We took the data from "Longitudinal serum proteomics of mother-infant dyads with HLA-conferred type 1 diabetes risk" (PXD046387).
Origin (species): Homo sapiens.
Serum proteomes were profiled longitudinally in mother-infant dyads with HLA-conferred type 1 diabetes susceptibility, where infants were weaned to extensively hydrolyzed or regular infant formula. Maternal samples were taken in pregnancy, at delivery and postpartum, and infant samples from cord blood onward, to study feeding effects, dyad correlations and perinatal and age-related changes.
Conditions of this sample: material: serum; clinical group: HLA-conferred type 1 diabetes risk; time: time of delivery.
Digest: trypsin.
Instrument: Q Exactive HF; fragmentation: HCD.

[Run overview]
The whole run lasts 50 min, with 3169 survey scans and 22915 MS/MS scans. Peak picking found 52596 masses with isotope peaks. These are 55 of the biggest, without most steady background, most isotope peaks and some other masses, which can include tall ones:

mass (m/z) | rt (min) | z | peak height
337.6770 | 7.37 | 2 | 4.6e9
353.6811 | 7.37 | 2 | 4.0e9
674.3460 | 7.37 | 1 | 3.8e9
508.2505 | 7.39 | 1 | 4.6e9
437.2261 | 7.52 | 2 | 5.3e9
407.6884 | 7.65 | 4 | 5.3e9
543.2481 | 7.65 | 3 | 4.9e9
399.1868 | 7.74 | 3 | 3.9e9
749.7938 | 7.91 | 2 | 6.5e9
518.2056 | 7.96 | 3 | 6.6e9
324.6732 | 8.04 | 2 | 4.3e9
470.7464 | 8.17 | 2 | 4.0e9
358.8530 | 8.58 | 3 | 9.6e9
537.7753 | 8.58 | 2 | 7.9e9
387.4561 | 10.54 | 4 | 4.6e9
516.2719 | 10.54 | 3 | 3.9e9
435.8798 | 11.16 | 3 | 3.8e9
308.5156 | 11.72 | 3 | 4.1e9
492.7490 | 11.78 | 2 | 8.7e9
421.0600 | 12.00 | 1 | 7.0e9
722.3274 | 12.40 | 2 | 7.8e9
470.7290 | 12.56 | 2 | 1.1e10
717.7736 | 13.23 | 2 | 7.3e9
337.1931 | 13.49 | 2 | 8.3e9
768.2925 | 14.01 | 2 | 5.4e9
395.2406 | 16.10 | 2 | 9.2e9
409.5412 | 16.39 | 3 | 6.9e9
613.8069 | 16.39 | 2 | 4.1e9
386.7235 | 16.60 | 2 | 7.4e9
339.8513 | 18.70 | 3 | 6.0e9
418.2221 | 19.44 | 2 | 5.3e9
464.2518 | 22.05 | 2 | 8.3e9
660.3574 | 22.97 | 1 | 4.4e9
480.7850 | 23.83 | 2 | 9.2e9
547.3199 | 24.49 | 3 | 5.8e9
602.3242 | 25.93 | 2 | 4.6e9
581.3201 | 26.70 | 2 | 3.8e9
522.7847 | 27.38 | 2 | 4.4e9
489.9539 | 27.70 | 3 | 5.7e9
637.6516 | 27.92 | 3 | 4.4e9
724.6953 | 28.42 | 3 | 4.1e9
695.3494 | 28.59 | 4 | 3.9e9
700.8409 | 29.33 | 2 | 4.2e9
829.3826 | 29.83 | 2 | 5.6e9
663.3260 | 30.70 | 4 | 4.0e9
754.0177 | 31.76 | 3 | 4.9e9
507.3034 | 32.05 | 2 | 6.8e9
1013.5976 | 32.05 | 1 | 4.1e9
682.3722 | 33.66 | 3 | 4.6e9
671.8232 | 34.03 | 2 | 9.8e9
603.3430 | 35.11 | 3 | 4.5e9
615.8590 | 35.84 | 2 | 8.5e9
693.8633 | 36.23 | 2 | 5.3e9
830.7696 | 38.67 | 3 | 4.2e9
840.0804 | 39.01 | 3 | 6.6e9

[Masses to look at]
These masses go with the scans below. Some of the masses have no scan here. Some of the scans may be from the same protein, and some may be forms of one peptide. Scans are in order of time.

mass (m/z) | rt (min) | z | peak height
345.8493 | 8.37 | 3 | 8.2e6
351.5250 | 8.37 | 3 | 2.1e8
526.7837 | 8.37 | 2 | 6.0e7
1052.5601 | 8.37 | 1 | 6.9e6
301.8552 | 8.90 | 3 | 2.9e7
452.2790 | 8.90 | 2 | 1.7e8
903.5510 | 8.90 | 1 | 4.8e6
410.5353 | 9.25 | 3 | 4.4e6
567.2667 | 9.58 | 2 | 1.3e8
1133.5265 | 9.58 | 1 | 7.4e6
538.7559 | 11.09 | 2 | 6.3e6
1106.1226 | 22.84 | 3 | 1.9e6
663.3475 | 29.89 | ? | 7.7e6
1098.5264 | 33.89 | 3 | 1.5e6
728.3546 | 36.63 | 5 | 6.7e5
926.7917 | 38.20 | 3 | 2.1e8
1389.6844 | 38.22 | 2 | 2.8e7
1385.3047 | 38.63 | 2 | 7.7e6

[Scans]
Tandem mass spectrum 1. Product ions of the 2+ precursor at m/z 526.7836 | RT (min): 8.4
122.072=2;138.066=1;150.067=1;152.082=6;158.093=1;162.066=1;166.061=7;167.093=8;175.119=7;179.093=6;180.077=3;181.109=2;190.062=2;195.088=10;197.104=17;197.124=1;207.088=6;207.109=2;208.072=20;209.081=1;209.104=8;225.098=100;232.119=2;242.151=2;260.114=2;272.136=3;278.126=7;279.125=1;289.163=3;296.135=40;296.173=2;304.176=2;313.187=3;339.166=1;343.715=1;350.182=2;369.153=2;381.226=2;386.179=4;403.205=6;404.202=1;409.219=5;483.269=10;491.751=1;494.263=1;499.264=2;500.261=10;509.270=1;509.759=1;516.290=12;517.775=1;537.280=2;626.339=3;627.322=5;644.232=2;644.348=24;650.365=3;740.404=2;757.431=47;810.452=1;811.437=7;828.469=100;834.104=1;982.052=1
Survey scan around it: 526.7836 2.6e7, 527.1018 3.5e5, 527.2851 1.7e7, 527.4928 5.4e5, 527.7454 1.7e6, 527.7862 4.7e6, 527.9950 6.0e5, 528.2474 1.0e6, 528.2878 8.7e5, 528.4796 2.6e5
Marked peaks: b2 (225.10), y7 (828.47), y6 (757.43), b3 (296.14), y5 (644.35), a2 (197.10), y4 (516.29), y8^2+ (483.27), int(HA) (209.10), y1 (175.12), b3-H2O (278.13), y7-NH3 (811.44), y3 (403.21), b2-H2O (207.09), b4 (409.22), y5-NH3 (627.32), y3-NH3 (386.18), y2 (289.16), y2-NH3 (272.14), int(ALQ) (313.19), b6 (650.37), y4-NH3 (499.26), int(HA-CO) (181.11), int(LQ) (242.15), b5 (537.28), y6-NH3 (740.40), a4 (381.23), p-H2O^2+ (517.78), y1-NH3 (158.09)
Putative peptide: SHALQLNNR
Estimated confidence: secure
Source protein: Complement C4-B (C4B, P0C0L5) (or a close relative)

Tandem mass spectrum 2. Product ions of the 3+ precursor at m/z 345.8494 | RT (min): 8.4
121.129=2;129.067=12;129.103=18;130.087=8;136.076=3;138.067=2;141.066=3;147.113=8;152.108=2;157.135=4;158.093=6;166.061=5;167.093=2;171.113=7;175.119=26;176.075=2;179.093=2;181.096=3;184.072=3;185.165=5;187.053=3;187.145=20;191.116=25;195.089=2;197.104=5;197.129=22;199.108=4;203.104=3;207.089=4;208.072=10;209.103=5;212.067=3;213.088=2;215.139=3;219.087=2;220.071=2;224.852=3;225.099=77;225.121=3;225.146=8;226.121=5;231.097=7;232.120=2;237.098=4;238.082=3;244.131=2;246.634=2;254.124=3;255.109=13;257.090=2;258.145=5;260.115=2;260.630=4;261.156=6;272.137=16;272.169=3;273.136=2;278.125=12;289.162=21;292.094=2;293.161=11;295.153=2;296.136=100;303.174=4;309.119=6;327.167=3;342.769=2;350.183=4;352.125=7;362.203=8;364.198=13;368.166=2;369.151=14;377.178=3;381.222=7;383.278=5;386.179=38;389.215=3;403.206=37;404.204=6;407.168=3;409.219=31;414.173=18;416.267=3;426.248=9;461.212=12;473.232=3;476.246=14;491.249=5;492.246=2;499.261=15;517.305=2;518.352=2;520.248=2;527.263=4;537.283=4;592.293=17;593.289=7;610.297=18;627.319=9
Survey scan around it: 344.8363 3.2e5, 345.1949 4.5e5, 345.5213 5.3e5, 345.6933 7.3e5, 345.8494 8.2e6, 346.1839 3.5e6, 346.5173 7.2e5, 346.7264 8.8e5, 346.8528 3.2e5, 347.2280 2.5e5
Marked peaks: b3 (296.14), b2 (225.10), y3 (386.18), b4 (409.22), y1 (175.12), y5-NH3 (610.30), y2 (272.14), y4 (499.26), y3-NH3 (369.15), y2-NH3 (255.11), b3-H2O (278.13), y5 (627.32), a4 (381.22), y1-NH3 (158.09), a2 (197.10), int(HA) (209.10), b2-H2O (207.09), b5 (537.28), b5-NH3^2+ (260.63), int(NN(-17.03)) (212.07), y2-H2O (254.12), int(NN(-17.03)-CO) (184.07), b5-NH3 (520.25), y3-H2O (368.17)
Putative peptide: SHALQLNN(-17.03)R
Estimated confidence: uncertain
Lower-ranked matches: SHALQLN(-17.03)NR [outside chance]
The peaks do not settle the modification site.
Source protein: Complement C4-B (C4B, P0C0L5) (or a close relative), if the peptide is right

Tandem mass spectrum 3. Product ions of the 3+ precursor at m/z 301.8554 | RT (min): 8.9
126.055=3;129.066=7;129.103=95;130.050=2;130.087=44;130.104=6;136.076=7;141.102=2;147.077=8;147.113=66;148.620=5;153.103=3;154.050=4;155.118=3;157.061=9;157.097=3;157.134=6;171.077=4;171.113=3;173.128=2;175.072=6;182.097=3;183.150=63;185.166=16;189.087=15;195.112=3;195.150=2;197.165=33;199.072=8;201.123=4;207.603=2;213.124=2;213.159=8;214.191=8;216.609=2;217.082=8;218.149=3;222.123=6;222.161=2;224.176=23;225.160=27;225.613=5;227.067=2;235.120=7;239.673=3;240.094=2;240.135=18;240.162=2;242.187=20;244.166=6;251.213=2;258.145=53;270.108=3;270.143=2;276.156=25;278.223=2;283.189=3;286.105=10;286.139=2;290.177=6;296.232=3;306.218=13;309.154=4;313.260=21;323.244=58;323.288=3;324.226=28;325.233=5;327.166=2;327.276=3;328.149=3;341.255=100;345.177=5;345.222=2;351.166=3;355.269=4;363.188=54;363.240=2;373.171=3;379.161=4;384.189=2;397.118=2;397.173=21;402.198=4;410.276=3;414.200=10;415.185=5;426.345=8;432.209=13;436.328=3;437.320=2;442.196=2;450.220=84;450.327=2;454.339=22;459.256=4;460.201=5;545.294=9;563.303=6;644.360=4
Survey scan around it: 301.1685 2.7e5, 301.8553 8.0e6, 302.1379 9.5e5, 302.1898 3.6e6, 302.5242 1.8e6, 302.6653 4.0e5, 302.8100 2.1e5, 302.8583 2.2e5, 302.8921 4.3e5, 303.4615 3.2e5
Marked peaks: b3 (341.26), y1-H2O (129.10), y4 (450.22), y1 (147.11), b3-H2O (323.24), y3 (363.19), y2-H2O (258.15), y1-NH3 (130.09), b3-NH3 (324.23), b2-NH3 (225.16), y2 (276.16), b2-H2O (224.18), b4 (454.34), a3 (313.26), b2 (242.19), int(LV-CO) (185.17), int(SE-CO) (189.09), y4-H2O (432.21), int(SS-H2O) (157.06), y5-H2O (545.29), a4 (426.35), int(SE) (217.08), int(LV) (213.16), int(SS-CO) (147.08), a2 (214.19), int(SE-H2O) (199.07), y5 (563.30), int(SS) (175.07), y1-H2O M+1 (130.10), y4^2+ (225.61), y3-H2O (345.18), int(LS) (201.12), y6-H2O (644.36), y3^2+ (182.10), b4-H2O (436.33), int(LS-CO) (173.13), y4-H2O^2+ (216.61)
Putative peptide: KLVLSSEK
Estimated confidence: secure
Source protein: Complement C3 (C3, P01024) (or a close relative)

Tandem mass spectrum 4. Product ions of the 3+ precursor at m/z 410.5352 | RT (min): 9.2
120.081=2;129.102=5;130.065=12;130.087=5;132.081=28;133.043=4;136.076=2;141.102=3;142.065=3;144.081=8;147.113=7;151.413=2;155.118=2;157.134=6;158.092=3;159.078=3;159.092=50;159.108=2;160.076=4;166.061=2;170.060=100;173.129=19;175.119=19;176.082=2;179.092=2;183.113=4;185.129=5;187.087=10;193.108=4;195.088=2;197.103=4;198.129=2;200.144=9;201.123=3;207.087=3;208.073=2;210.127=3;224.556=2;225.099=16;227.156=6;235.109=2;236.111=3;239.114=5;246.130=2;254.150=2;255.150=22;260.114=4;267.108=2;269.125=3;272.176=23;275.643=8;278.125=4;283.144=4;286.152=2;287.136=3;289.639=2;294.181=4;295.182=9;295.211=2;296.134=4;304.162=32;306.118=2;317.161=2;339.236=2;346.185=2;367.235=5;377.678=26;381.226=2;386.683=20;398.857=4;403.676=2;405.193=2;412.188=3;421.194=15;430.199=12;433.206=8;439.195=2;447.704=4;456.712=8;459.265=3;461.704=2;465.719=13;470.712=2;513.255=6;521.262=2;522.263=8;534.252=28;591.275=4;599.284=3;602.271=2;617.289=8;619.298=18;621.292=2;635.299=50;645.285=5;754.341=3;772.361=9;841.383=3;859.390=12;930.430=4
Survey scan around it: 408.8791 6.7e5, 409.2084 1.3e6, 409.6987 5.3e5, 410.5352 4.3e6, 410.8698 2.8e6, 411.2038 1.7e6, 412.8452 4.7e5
Marked peaks: immonium W (159.09), y5 (635.30), y2 (304.16), y4 (534.25), y6-H2O^2+ (377.68), a2 (272.18), y6^2+ (386.68), y1 (175.12), int(SH) (225.10), y7-H2O^2+ (421.19), y8^2+ (465.72), y7 (859.39), y7^2+ (430.20), y6 (772.36), y5-H2O (617.29), y3 (433.21), y9^2+ (522.26), y8-H2O^2+ (456.71), int(IA-CO) (157.13), y9-H2O^2+ (513.26), int(IA) (185.13), int(HT) (239.11), y8 (930.43), int(ASH) (296.13), int(ASH-H2O) (278.13), int(SH-CO) (197.10), y7-H2O (841.38), int(AS) (159.08), y2-NH3 (287.14), y1-NH3 (158.09), y6-H2O (754.34), int(SH-H2O) (207.09), y2-H2O (286.15)
Putative peptide: WIASHTTEER
Estimated confidence: secure
Source protein: Complement C4-B (C4B, P0C0L5) (or a close relative)

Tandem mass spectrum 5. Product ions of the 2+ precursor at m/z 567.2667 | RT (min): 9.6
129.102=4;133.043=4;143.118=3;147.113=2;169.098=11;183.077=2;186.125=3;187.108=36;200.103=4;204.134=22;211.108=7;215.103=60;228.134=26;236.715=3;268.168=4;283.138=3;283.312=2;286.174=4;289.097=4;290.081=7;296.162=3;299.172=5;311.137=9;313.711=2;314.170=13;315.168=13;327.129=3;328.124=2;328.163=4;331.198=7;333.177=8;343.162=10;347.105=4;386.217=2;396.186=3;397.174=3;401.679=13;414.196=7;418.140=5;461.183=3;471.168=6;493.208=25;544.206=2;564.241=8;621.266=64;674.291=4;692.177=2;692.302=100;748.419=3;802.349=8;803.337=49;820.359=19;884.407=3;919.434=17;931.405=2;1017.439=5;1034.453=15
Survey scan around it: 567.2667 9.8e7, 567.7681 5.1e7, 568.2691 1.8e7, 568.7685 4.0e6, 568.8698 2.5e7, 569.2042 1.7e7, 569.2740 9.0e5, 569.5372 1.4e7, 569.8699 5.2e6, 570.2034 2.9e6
Marked peaks: y7 (692.30), y6 (621.27), b2 (215.10), y8-NH3 (803.34), a2 (187.11), int(VQ) (228.13), y4 (493.21), y2 (204.13), y8 (820.36), y9 (919.43), y10 (1034.45), b3 (314.17), y8-H2O^2+ (401.68), y3-H2O (315.17), int(DVQ) (343.16), y6^2+ (311.14), y5 (564.24), y3 (333.18), y8-H2O (802.35), int(DVQA) (414.20), int(C(+57.02)E) (290.08), int(VQA) (299.17), int(GAC(+57.02)E) (418.14), y10-NH3 (1017.44), immonium C(cam) (133.04), int(GAC(+57.02)) (289.10), int(C(+57.02)EG) (347.11), y7-H2O (674.29), int(QA) (200.10), int(QAGA) (328.16), a3 (286.17), y1-H2O (129.10), y2-H2O (186.13), b3-H2O (296.16), y1 (147.11)
Putative peptide: VDVQAGAC(+57.02)EGK
Estimated confidence: secure
Source protein: Complement C4-B (C4B, P0C0L5) (or a close relative)

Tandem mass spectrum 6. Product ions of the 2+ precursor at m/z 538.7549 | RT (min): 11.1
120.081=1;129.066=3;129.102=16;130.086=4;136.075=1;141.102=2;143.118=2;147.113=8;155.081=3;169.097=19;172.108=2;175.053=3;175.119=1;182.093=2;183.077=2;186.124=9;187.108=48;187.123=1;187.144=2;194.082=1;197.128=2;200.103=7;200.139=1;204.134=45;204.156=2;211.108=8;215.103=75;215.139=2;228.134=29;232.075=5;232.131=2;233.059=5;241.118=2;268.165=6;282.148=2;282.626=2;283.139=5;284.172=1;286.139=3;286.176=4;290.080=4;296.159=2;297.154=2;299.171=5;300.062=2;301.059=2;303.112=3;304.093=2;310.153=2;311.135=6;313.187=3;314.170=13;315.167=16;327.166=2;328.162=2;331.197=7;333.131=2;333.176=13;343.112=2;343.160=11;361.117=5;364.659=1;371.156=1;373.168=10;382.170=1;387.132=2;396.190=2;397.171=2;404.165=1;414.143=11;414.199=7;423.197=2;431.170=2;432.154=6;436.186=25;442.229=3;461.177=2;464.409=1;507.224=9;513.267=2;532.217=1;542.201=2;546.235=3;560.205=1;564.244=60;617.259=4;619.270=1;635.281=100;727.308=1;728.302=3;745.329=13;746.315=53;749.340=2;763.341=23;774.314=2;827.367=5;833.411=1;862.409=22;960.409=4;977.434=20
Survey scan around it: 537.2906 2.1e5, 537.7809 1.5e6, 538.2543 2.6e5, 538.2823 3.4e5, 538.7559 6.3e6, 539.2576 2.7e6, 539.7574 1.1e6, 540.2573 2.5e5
Relative to scan 5, this peptide measures about 57.02 Da lighter. Shared peaks include that scan's b2, b3, y1, y2 and y3. Shifted by that mass, divided by the ion's charge: scan 5's y4 to 436.19, y5 to 507.22, y6 to 564.24, y6^2+ to 282.63, y7 to 635.28.
Marked peaks: y7 (635.28), b2 (215.10), y6 (564.24), y8-NH3 (746.32), a2 (187.11), y2 (204.13), int(VQ) (228.13), y4 (436.19), y8 (763.34), y9 (862.41), y10 (977.43), y3-H2O (315.17), y1-H2O (129.10), y3 (333.18), y8-H2O (745.33), b3 (314.17), int(DVQ) (343.16), y8-H2O^2+ (373.17), y2-H2O (186.12), y5 (507.22), y1 (147.11), int(QA) (200.10), int(DVQA) (414.20), int(VQA) (299.17), int(GACE) (361.12), int(CE) (233.06), int(GAC) (232.08), y10-NH3 (960.41), a3 (286.18), int(CEG) (290.08), y1-NH3 (130.09), int(AC) (175.05), int(AGAC) (303.11), y6-H2O (546.24), int(AG) (129.07), b4 (442.23), b5 (513.27), int(QA-CO) (172.11), int(ACE) (304.09), y6^2+ (282.63), int(QAGA) (328.16), y9-NH3^2+ (423.20), b3-H2O (296.16), y8^2+ (382.17), b8-NH3 (727.31), int(VQ-CO) (200.14)
Putative peptide: VDVQAGACEGK
Estimated confidence: secure
Source protein: Complement C4-B (C4B, P0C0L5) (or a close relative)

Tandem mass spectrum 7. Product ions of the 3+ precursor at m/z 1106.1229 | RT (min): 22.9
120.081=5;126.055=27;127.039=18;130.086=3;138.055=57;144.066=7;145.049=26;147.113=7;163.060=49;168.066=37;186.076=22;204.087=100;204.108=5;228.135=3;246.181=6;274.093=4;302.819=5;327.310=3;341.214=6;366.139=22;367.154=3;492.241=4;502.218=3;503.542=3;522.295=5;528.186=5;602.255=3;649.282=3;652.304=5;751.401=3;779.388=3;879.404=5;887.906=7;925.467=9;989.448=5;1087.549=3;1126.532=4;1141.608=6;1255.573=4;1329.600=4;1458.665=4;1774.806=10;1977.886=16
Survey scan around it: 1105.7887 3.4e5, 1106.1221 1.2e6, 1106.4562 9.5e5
Marked peaks: HexNAc (204.09), HexNAc fragment (138.06), HexNAc-2H2O (168.07), HexHexNAc (366.14), HexNAc-H2O (186.08), Y1 (1977.89), Y0 (1774.81), y8 (925.47), HexNAc fragment (144.07), y1 (147.11), Y0^2+ (887.91), y2 (246.18), y4 (522.30), Hex2HexNAc (528.19), Y1^2+ (989.45), immonium F (120.08), y11 (1255.57), y10 (1126.53), y6 (751.40), b6 (649.28), y1-NH3 (130.09)
Putative peptide: FSDGLESN(+1540.53)SSTQFEVK via the M+1 peak
Estimated confidence: probable
Source protein: Complement C4-B (C4B, P0C0L5) (or a close relative)

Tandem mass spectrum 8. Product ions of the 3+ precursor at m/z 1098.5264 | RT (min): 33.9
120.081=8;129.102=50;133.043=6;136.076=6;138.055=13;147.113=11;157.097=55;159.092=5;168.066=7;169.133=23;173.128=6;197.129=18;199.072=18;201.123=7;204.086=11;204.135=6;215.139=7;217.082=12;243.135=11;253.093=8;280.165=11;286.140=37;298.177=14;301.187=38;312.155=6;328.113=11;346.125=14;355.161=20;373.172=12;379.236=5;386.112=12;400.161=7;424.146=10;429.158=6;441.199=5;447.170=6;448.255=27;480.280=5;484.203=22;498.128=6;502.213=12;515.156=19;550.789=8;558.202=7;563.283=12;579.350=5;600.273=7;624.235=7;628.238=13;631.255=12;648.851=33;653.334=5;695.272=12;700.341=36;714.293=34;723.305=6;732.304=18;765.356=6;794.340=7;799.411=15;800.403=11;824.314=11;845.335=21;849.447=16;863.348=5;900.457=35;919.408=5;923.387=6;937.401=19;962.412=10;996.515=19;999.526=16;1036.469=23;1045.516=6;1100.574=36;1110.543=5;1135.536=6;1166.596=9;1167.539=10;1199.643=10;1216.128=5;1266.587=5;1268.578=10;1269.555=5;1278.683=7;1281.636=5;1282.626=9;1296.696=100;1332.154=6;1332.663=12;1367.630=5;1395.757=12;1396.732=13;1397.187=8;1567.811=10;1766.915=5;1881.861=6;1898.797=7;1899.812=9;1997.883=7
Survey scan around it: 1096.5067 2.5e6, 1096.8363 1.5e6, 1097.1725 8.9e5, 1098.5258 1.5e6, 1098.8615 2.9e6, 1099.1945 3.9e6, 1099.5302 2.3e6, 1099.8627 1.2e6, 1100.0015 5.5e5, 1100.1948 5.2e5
Marked peaks: y12 (1296.70), b1 (157.10), a1 (129.10), y3 (301.19), b2 (286.14), y6 (700.34), y10 (1100.57), y8 (900.46), b6-H2O (714.29), y12^2+ (648.85), y4 (448.26), int(VP-CO) (169.13), b4-H2O (484.20), b7-H2O (845.34), b3-H2O (355.16), b6 (732.30), int(VP) (197.13), int(ES-H2O) (199.07), y9 (999.53), y7 (799.41), int(ESE) (346.13), int(PVT) (298.18), int(ES) (217.08), y25^2+ M+1 (1332.66), b3 (373.17), y5 (563.28), y13 (1395.76), b4 (502.21), b5 (631.26), int(LE) (243.14), int(PVT-H2O) (280.17), int(ESE-H2O) (328.11), y1 (147.11), b8 (962.41), y15 (1567.81), y11 (1199.64), b17 M+1 (1899.81), int(HD) (253.09), y10^2+ (550.79), immonium F (120.08), int(HDF) (400.16), int(LE-CO) (215.14), y12-H2O (1278.68), b18 (1997.88), b17 (1898.80), int(VT) (201.12), int(VT-CO) (173.13), y2 (204.14), y20^2+ (1045.52), y25^2+ (1332.15), int(DVP) (312.16), int(SEET) (447.17), y24^2+ (1281.64), y17 (1766.92), b7 (863.35)
Putative peptide: (+43.01)-LESEETMVLEAHDAQGDVPVTVTVHDFPGK
Estimated confidence: probable
Source protein: Complement C3 (C3, P01024)

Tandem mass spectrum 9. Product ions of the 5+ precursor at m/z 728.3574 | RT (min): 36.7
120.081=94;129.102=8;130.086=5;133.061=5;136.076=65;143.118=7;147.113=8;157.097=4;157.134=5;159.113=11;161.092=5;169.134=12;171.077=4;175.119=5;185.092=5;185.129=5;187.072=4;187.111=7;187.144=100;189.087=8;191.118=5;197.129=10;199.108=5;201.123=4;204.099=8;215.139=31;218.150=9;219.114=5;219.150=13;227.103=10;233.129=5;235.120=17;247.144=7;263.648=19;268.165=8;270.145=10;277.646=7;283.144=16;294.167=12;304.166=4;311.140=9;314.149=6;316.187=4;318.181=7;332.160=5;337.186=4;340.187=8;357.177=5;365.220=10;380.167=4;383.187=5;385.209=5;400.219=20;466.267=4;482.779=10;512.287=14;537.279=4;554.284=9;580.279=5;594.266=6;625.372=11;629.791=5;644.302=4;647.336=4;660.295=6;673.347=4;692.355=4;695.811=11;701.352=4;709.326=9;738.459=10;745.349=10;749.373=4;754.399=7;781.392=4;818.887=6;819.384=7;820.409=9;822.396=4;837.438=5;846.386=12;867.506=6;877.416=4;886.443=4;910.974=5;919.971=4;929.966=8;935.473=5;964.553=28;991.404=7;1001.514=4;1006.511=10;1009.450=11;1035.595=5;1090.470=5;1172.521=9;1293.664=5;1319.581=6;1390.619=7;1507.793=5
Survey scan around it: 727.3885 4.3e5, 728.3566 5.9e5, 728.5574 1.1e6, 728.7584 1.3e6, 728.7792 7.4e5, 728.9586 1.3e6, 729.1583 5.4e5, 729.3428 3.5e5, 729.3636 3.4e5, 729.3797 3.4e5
Marked peaks: a2 (187.14), immonium F (120.08), immonium Y (136.08), b2 (215.14), y4 (400.22), int(HP) (235.12), int(FY-CO) (283.14), int(VF-CO) (219.15), y8 (846.39), y12^2+ (695.81), y9 (1009.45), b2-H2O (197.13), y13^2+ (745.35), y10 (1172.52), y7 (709.33), int(FY) (311.14), int(PVA) (268.17), int(TS) (189.09), y2 (204.10), int(FVA) (318.18), y14^2+ M+1 (819.38), y12 (1390.62), int(VF) (247.14), b14^2+ (754.40), y11^2+ (660.30), y11 (1319.58), int(PSF-H2O) (314.15), y14^2+ (818.89), y1 (133.06), int(PSF) (332.16), int(TS-CO) (161.09), b14 (1507.79), b17-H2O^2+ (910.97), int(LA-CO) (157.13), int(PS) (185.09), b16-H2O^2+ (837.44), b4-H2O (385.21), int(LA) (185.13), int(AF) (219.11), int(AF-CO) (191.12), b18^2+ (1001.51), b17^2+ (919.97), y2-NH3 (187.07), y5 (537.28), int(TS-H2O) (171.08), int(PS-CO) (157.10), b3 (316.19)
Putative peptide: TLTSVSVFVDHHLAPSFYFVAFYYHGDHPVAN
Estimated confidence: secure
Source protein: Complement C4-B (C4B, P0C0L5) (or a close relative)

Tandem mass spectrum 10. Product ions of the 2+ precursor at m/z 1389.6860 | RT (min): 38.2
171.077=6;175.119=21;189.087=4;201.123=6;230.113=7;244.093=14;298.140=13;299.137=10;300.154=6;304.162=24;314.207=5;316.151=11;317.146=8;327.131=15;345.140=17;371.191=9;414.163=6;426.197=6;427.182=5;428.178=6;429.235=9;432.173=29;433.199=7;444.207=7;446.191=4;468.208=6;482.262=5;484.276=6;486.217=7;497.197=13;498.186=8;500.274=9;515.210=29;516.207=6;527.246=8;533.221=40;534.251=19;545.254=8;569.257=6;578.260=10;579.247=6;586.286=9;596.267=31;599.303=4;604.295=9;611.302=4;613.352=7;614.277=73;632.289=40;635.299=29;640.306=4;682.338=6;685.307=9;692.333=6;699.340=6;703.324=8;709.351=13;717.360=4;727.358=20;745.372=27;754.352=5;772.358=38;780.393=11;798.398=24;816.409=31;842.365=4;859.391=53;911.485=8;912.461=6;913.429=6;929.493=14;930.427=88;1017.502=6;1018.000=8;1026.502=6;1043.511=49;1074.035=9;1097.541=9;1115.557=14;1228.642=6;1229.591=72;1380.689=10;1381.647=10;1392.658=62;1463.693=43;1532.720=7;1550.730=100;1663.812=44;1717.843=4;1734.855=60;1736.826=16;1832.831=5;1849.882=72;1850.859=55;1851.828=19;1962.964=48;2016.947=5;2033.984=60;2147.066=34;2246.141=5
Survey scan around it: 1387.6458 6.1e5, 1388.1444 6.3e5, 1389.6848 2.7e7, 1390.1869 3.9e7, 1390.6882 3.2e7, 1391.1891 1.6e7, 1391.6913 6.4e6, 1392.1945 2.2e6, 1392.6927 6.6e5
Relative to scan 4, this peptide measures about 1548.77 Da heavier. Shared peaks include that scan's y1, y2, y4, y5, y6, y7 and y8.
Marked peaks: y13 (1550.73), y8 (930.43), b6-H2O (614.28), y10 (1229.59), y16 (1849.88), y11 (1392.66), y18 (2033.98), y15 (1734.86), y7 (859.39), y9 (1043.51), y17 (1962.96), y14 (1663.81), y12 (1463.69), b6 (632.29), b5 (533.22), y6 (772.36), y19 (2147.07), b8 (816.41), b5-H2O (515.21), y5 (635.30), b4 (432.17), b7 (745.37), b8-H2O (798.40), y2 (304.16), y1 (175.12), b7-H2O (727.36), y4 (534.25), int(TQD) (345.14), int(TQD-H2O) (327.13), int(QD) (244.09), b11 (1115.56), b9 (929.49), int(DTV-H2O) (298.14), int(DTV) (316.15), b3-H2O (299.14), p-H2O^2+ (1380.69), b11-H2O (1097.54), y19^2+ (1074.04), a6 (604.30), int(ALDA) (371.19), int(DTVI) (429.24), b9-H2O (911.49), y18^2+ M+1 (1018.00), b3 (317.15), int(QDTV) (444.21), int(TQ) (230.11), b12 (1228.64), int(TV) (201.12), y18^2+ (1017.50), b4-H2O (414.16), b10-H2O (1026.50), int(ALD) (300.15), b9-NH3 (912.46), b2-H2O (171.08), y16-NH3 (1832.83), y20 (2246.14), y6-H2O (754.35), int(TVI) (314.21), y7-NH3 (842.37), int(TQDT) (446.19), b2 (189.09), b16-H2O (1717.84)
Putative peptide: STQDTVIALDALSAYWIASHTTEER
Estimated confidence: secure
Source protein: Complement C4-B (C4B, P0C0L5) (or a close relative)

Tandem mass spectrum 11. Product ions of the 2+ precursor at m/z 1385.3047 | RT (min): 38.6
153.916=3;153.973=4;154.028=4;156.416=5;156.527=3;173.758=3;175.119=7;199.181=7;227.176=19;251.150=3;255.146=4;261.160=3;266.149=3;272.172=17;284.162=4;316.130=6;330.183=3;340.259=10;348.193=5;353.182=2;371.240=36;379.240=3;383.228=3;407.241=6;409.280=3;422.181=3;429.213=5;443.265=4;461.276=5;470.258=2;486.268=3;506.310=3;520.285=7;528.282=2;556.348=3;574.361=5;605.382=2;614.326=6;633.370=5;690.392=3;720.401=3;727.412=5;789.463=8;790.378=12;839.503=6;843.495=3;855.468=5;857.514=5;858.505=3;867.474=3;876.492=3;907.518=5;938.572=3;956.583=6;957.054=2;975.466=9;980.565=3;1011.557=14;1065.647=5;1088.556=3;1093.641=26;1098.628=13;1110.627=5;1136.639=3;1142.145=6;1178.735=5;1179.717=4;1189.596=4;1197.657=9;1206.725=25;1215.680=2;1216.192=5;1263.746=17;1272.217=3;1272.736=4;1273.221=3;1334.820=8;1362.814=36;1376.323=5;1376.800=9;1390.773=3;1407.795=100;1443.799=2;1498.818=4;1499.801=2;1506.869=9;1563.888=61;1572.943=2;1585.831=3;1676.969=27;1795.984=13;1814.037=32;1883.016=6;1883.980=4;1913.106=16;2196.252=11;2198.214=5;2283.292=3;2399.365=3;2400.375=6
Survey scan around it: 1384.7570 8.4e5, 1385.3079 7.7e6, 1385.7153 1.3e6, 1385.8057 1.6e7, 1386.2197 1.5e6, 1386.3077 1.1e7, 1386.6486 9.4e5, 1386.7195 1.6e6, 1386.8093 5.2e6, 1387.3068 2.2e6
Marked peaks: y13 (1407.80), y15 (1563.89), y3 (371.24), b13 (1362.81), y17 (1814.04), y16 (1676.97), b10 (1093.64), b11 (1206.73), b2 (227.18), y2 (272.17), b12 (1263.75), y18 (1913.11), y9 (1011.56), y21^2+ (1098.63), y21 (2196.25), b3 (340.26), p-NH3^2+ (1376.80), y14 (1506.87), y11 (1197.66), a13 (1334.82), y1 (175.12), a2 (199.18), int(PSVVH) (520.29), b9 (956.58), y22^2+ (1142.15), y5 (614.33), int(VHLG) (407.24), b23 M+1 (2400.38), b8-H2O (839.50), y7 (855.47), b8 (857.51), a10 (1065.65), y10 (1110.63), b5 (574.36), a11 (1178.74), y17^2+ (907.52), int(LLFS) (461.28), y6 (727.41), int(PSVVHL) (633.37), y23^2+ M+1 (1216.19), int(LFS) (348.19), int(PSV) (284.16), y2-NH3 (255.15), b9-H2O (938.57), int(LFS-H2O) (330.18), b23 (2399.37), y4 (486.27), y22 (2283.29), y24^2+ (1272.22), int(PSVV) (383.23), int(LF) (261.16), int(HL) (251.15), y13-NH3 (1390.77), b5-H2O (556.35), int(PSV-H2O) (266.15), y23^2+ (1215.68), b15 (1572.94), y18^2+ (957.05)
Putative peptide: LLLFSPSVVHLGVPLSVGVQLQDVPR
Estimated confidence: secure
Source protein: Complement C4-B (C4B, P0C0L5) (or a close relative)

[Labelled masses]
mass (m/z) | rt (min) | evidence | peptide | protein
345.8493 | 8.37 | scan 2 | SHALQLNN(-17.03)R (only a guess) | C4B (or a close relative), if the peptide is right
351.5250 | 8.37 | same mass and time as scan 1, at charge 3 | SHALQLNNR | C4B (or a close relative)
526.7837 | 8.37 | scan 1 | SHALQLNNR | C4B (or a close relative)
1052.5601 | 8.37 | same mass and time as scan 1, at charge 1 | SHALQLNNR | C4B (or a close relative)
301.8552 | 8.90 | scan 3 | KLVLSSEK | C3 (or a close relative)
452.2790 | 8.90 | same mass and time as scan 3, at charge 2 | KLVLSSEK | C3 (or a close relative)
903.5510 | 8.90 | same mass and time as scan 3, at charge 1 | KLVLSSEK | C3 (or a close relative)
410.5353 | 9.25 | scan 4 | WIASHTTEER | C4B (or a close relative)
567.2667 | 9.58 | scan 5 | VDVQAGAC(+57.02)EGK | C4B (or a close relative)
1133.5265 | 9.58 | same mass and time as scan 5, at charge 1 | VDVQAGAC(+57.02)EGK | C4B (or a close relative)
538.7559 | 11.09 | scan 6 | VDVQAGACEGK | C4B (or a close relative)
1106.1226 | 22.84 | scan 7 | FSDGLESN(+1540.53)SSTQFEVK via the M+1 peak | C4B (or a close relative)
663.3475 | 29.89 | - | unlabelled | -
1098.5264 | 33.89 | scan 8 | (+43.01)-LESEETMVLEAHDAQGDVPVTVTVHDFPGK | C3
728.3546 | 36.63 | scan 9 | TLTSVSVFVDHHLAPSFYFVAFYYHGDHPVAN | C4B (or a close relative)
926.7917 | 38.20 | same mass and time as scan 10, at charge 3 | STQDTVIALDALSAYWIASHTTEER | C4B (or a close relative)
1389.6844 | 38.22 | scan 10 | STQDTVIALDALSAYWIASHTTEER | C4B (or a close relative)
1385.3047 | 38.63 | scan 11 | LLLFSPSVVHLGVPLSVGVQLQDVPR | C4B (or a close relative)

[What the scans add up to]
- Scans 1, 4, 5, 6, 7, 9, 10 and 11: 7 peptides of Complement C4-B (C4B, P0C0L5). These scans cover residues 23-48, 219-234, 525-556, 560-570, 1301-1325 and 1341-1349 of its 1744 residues. Each could also come from a close relative. Scan 2 may belong here too.
- Scans 3 and 8: 2 peptides of Complement C3 (C3, P01024). These scans cover residues 36-73 of its 1663 residues. 1 of the peptides could also come from a close relative.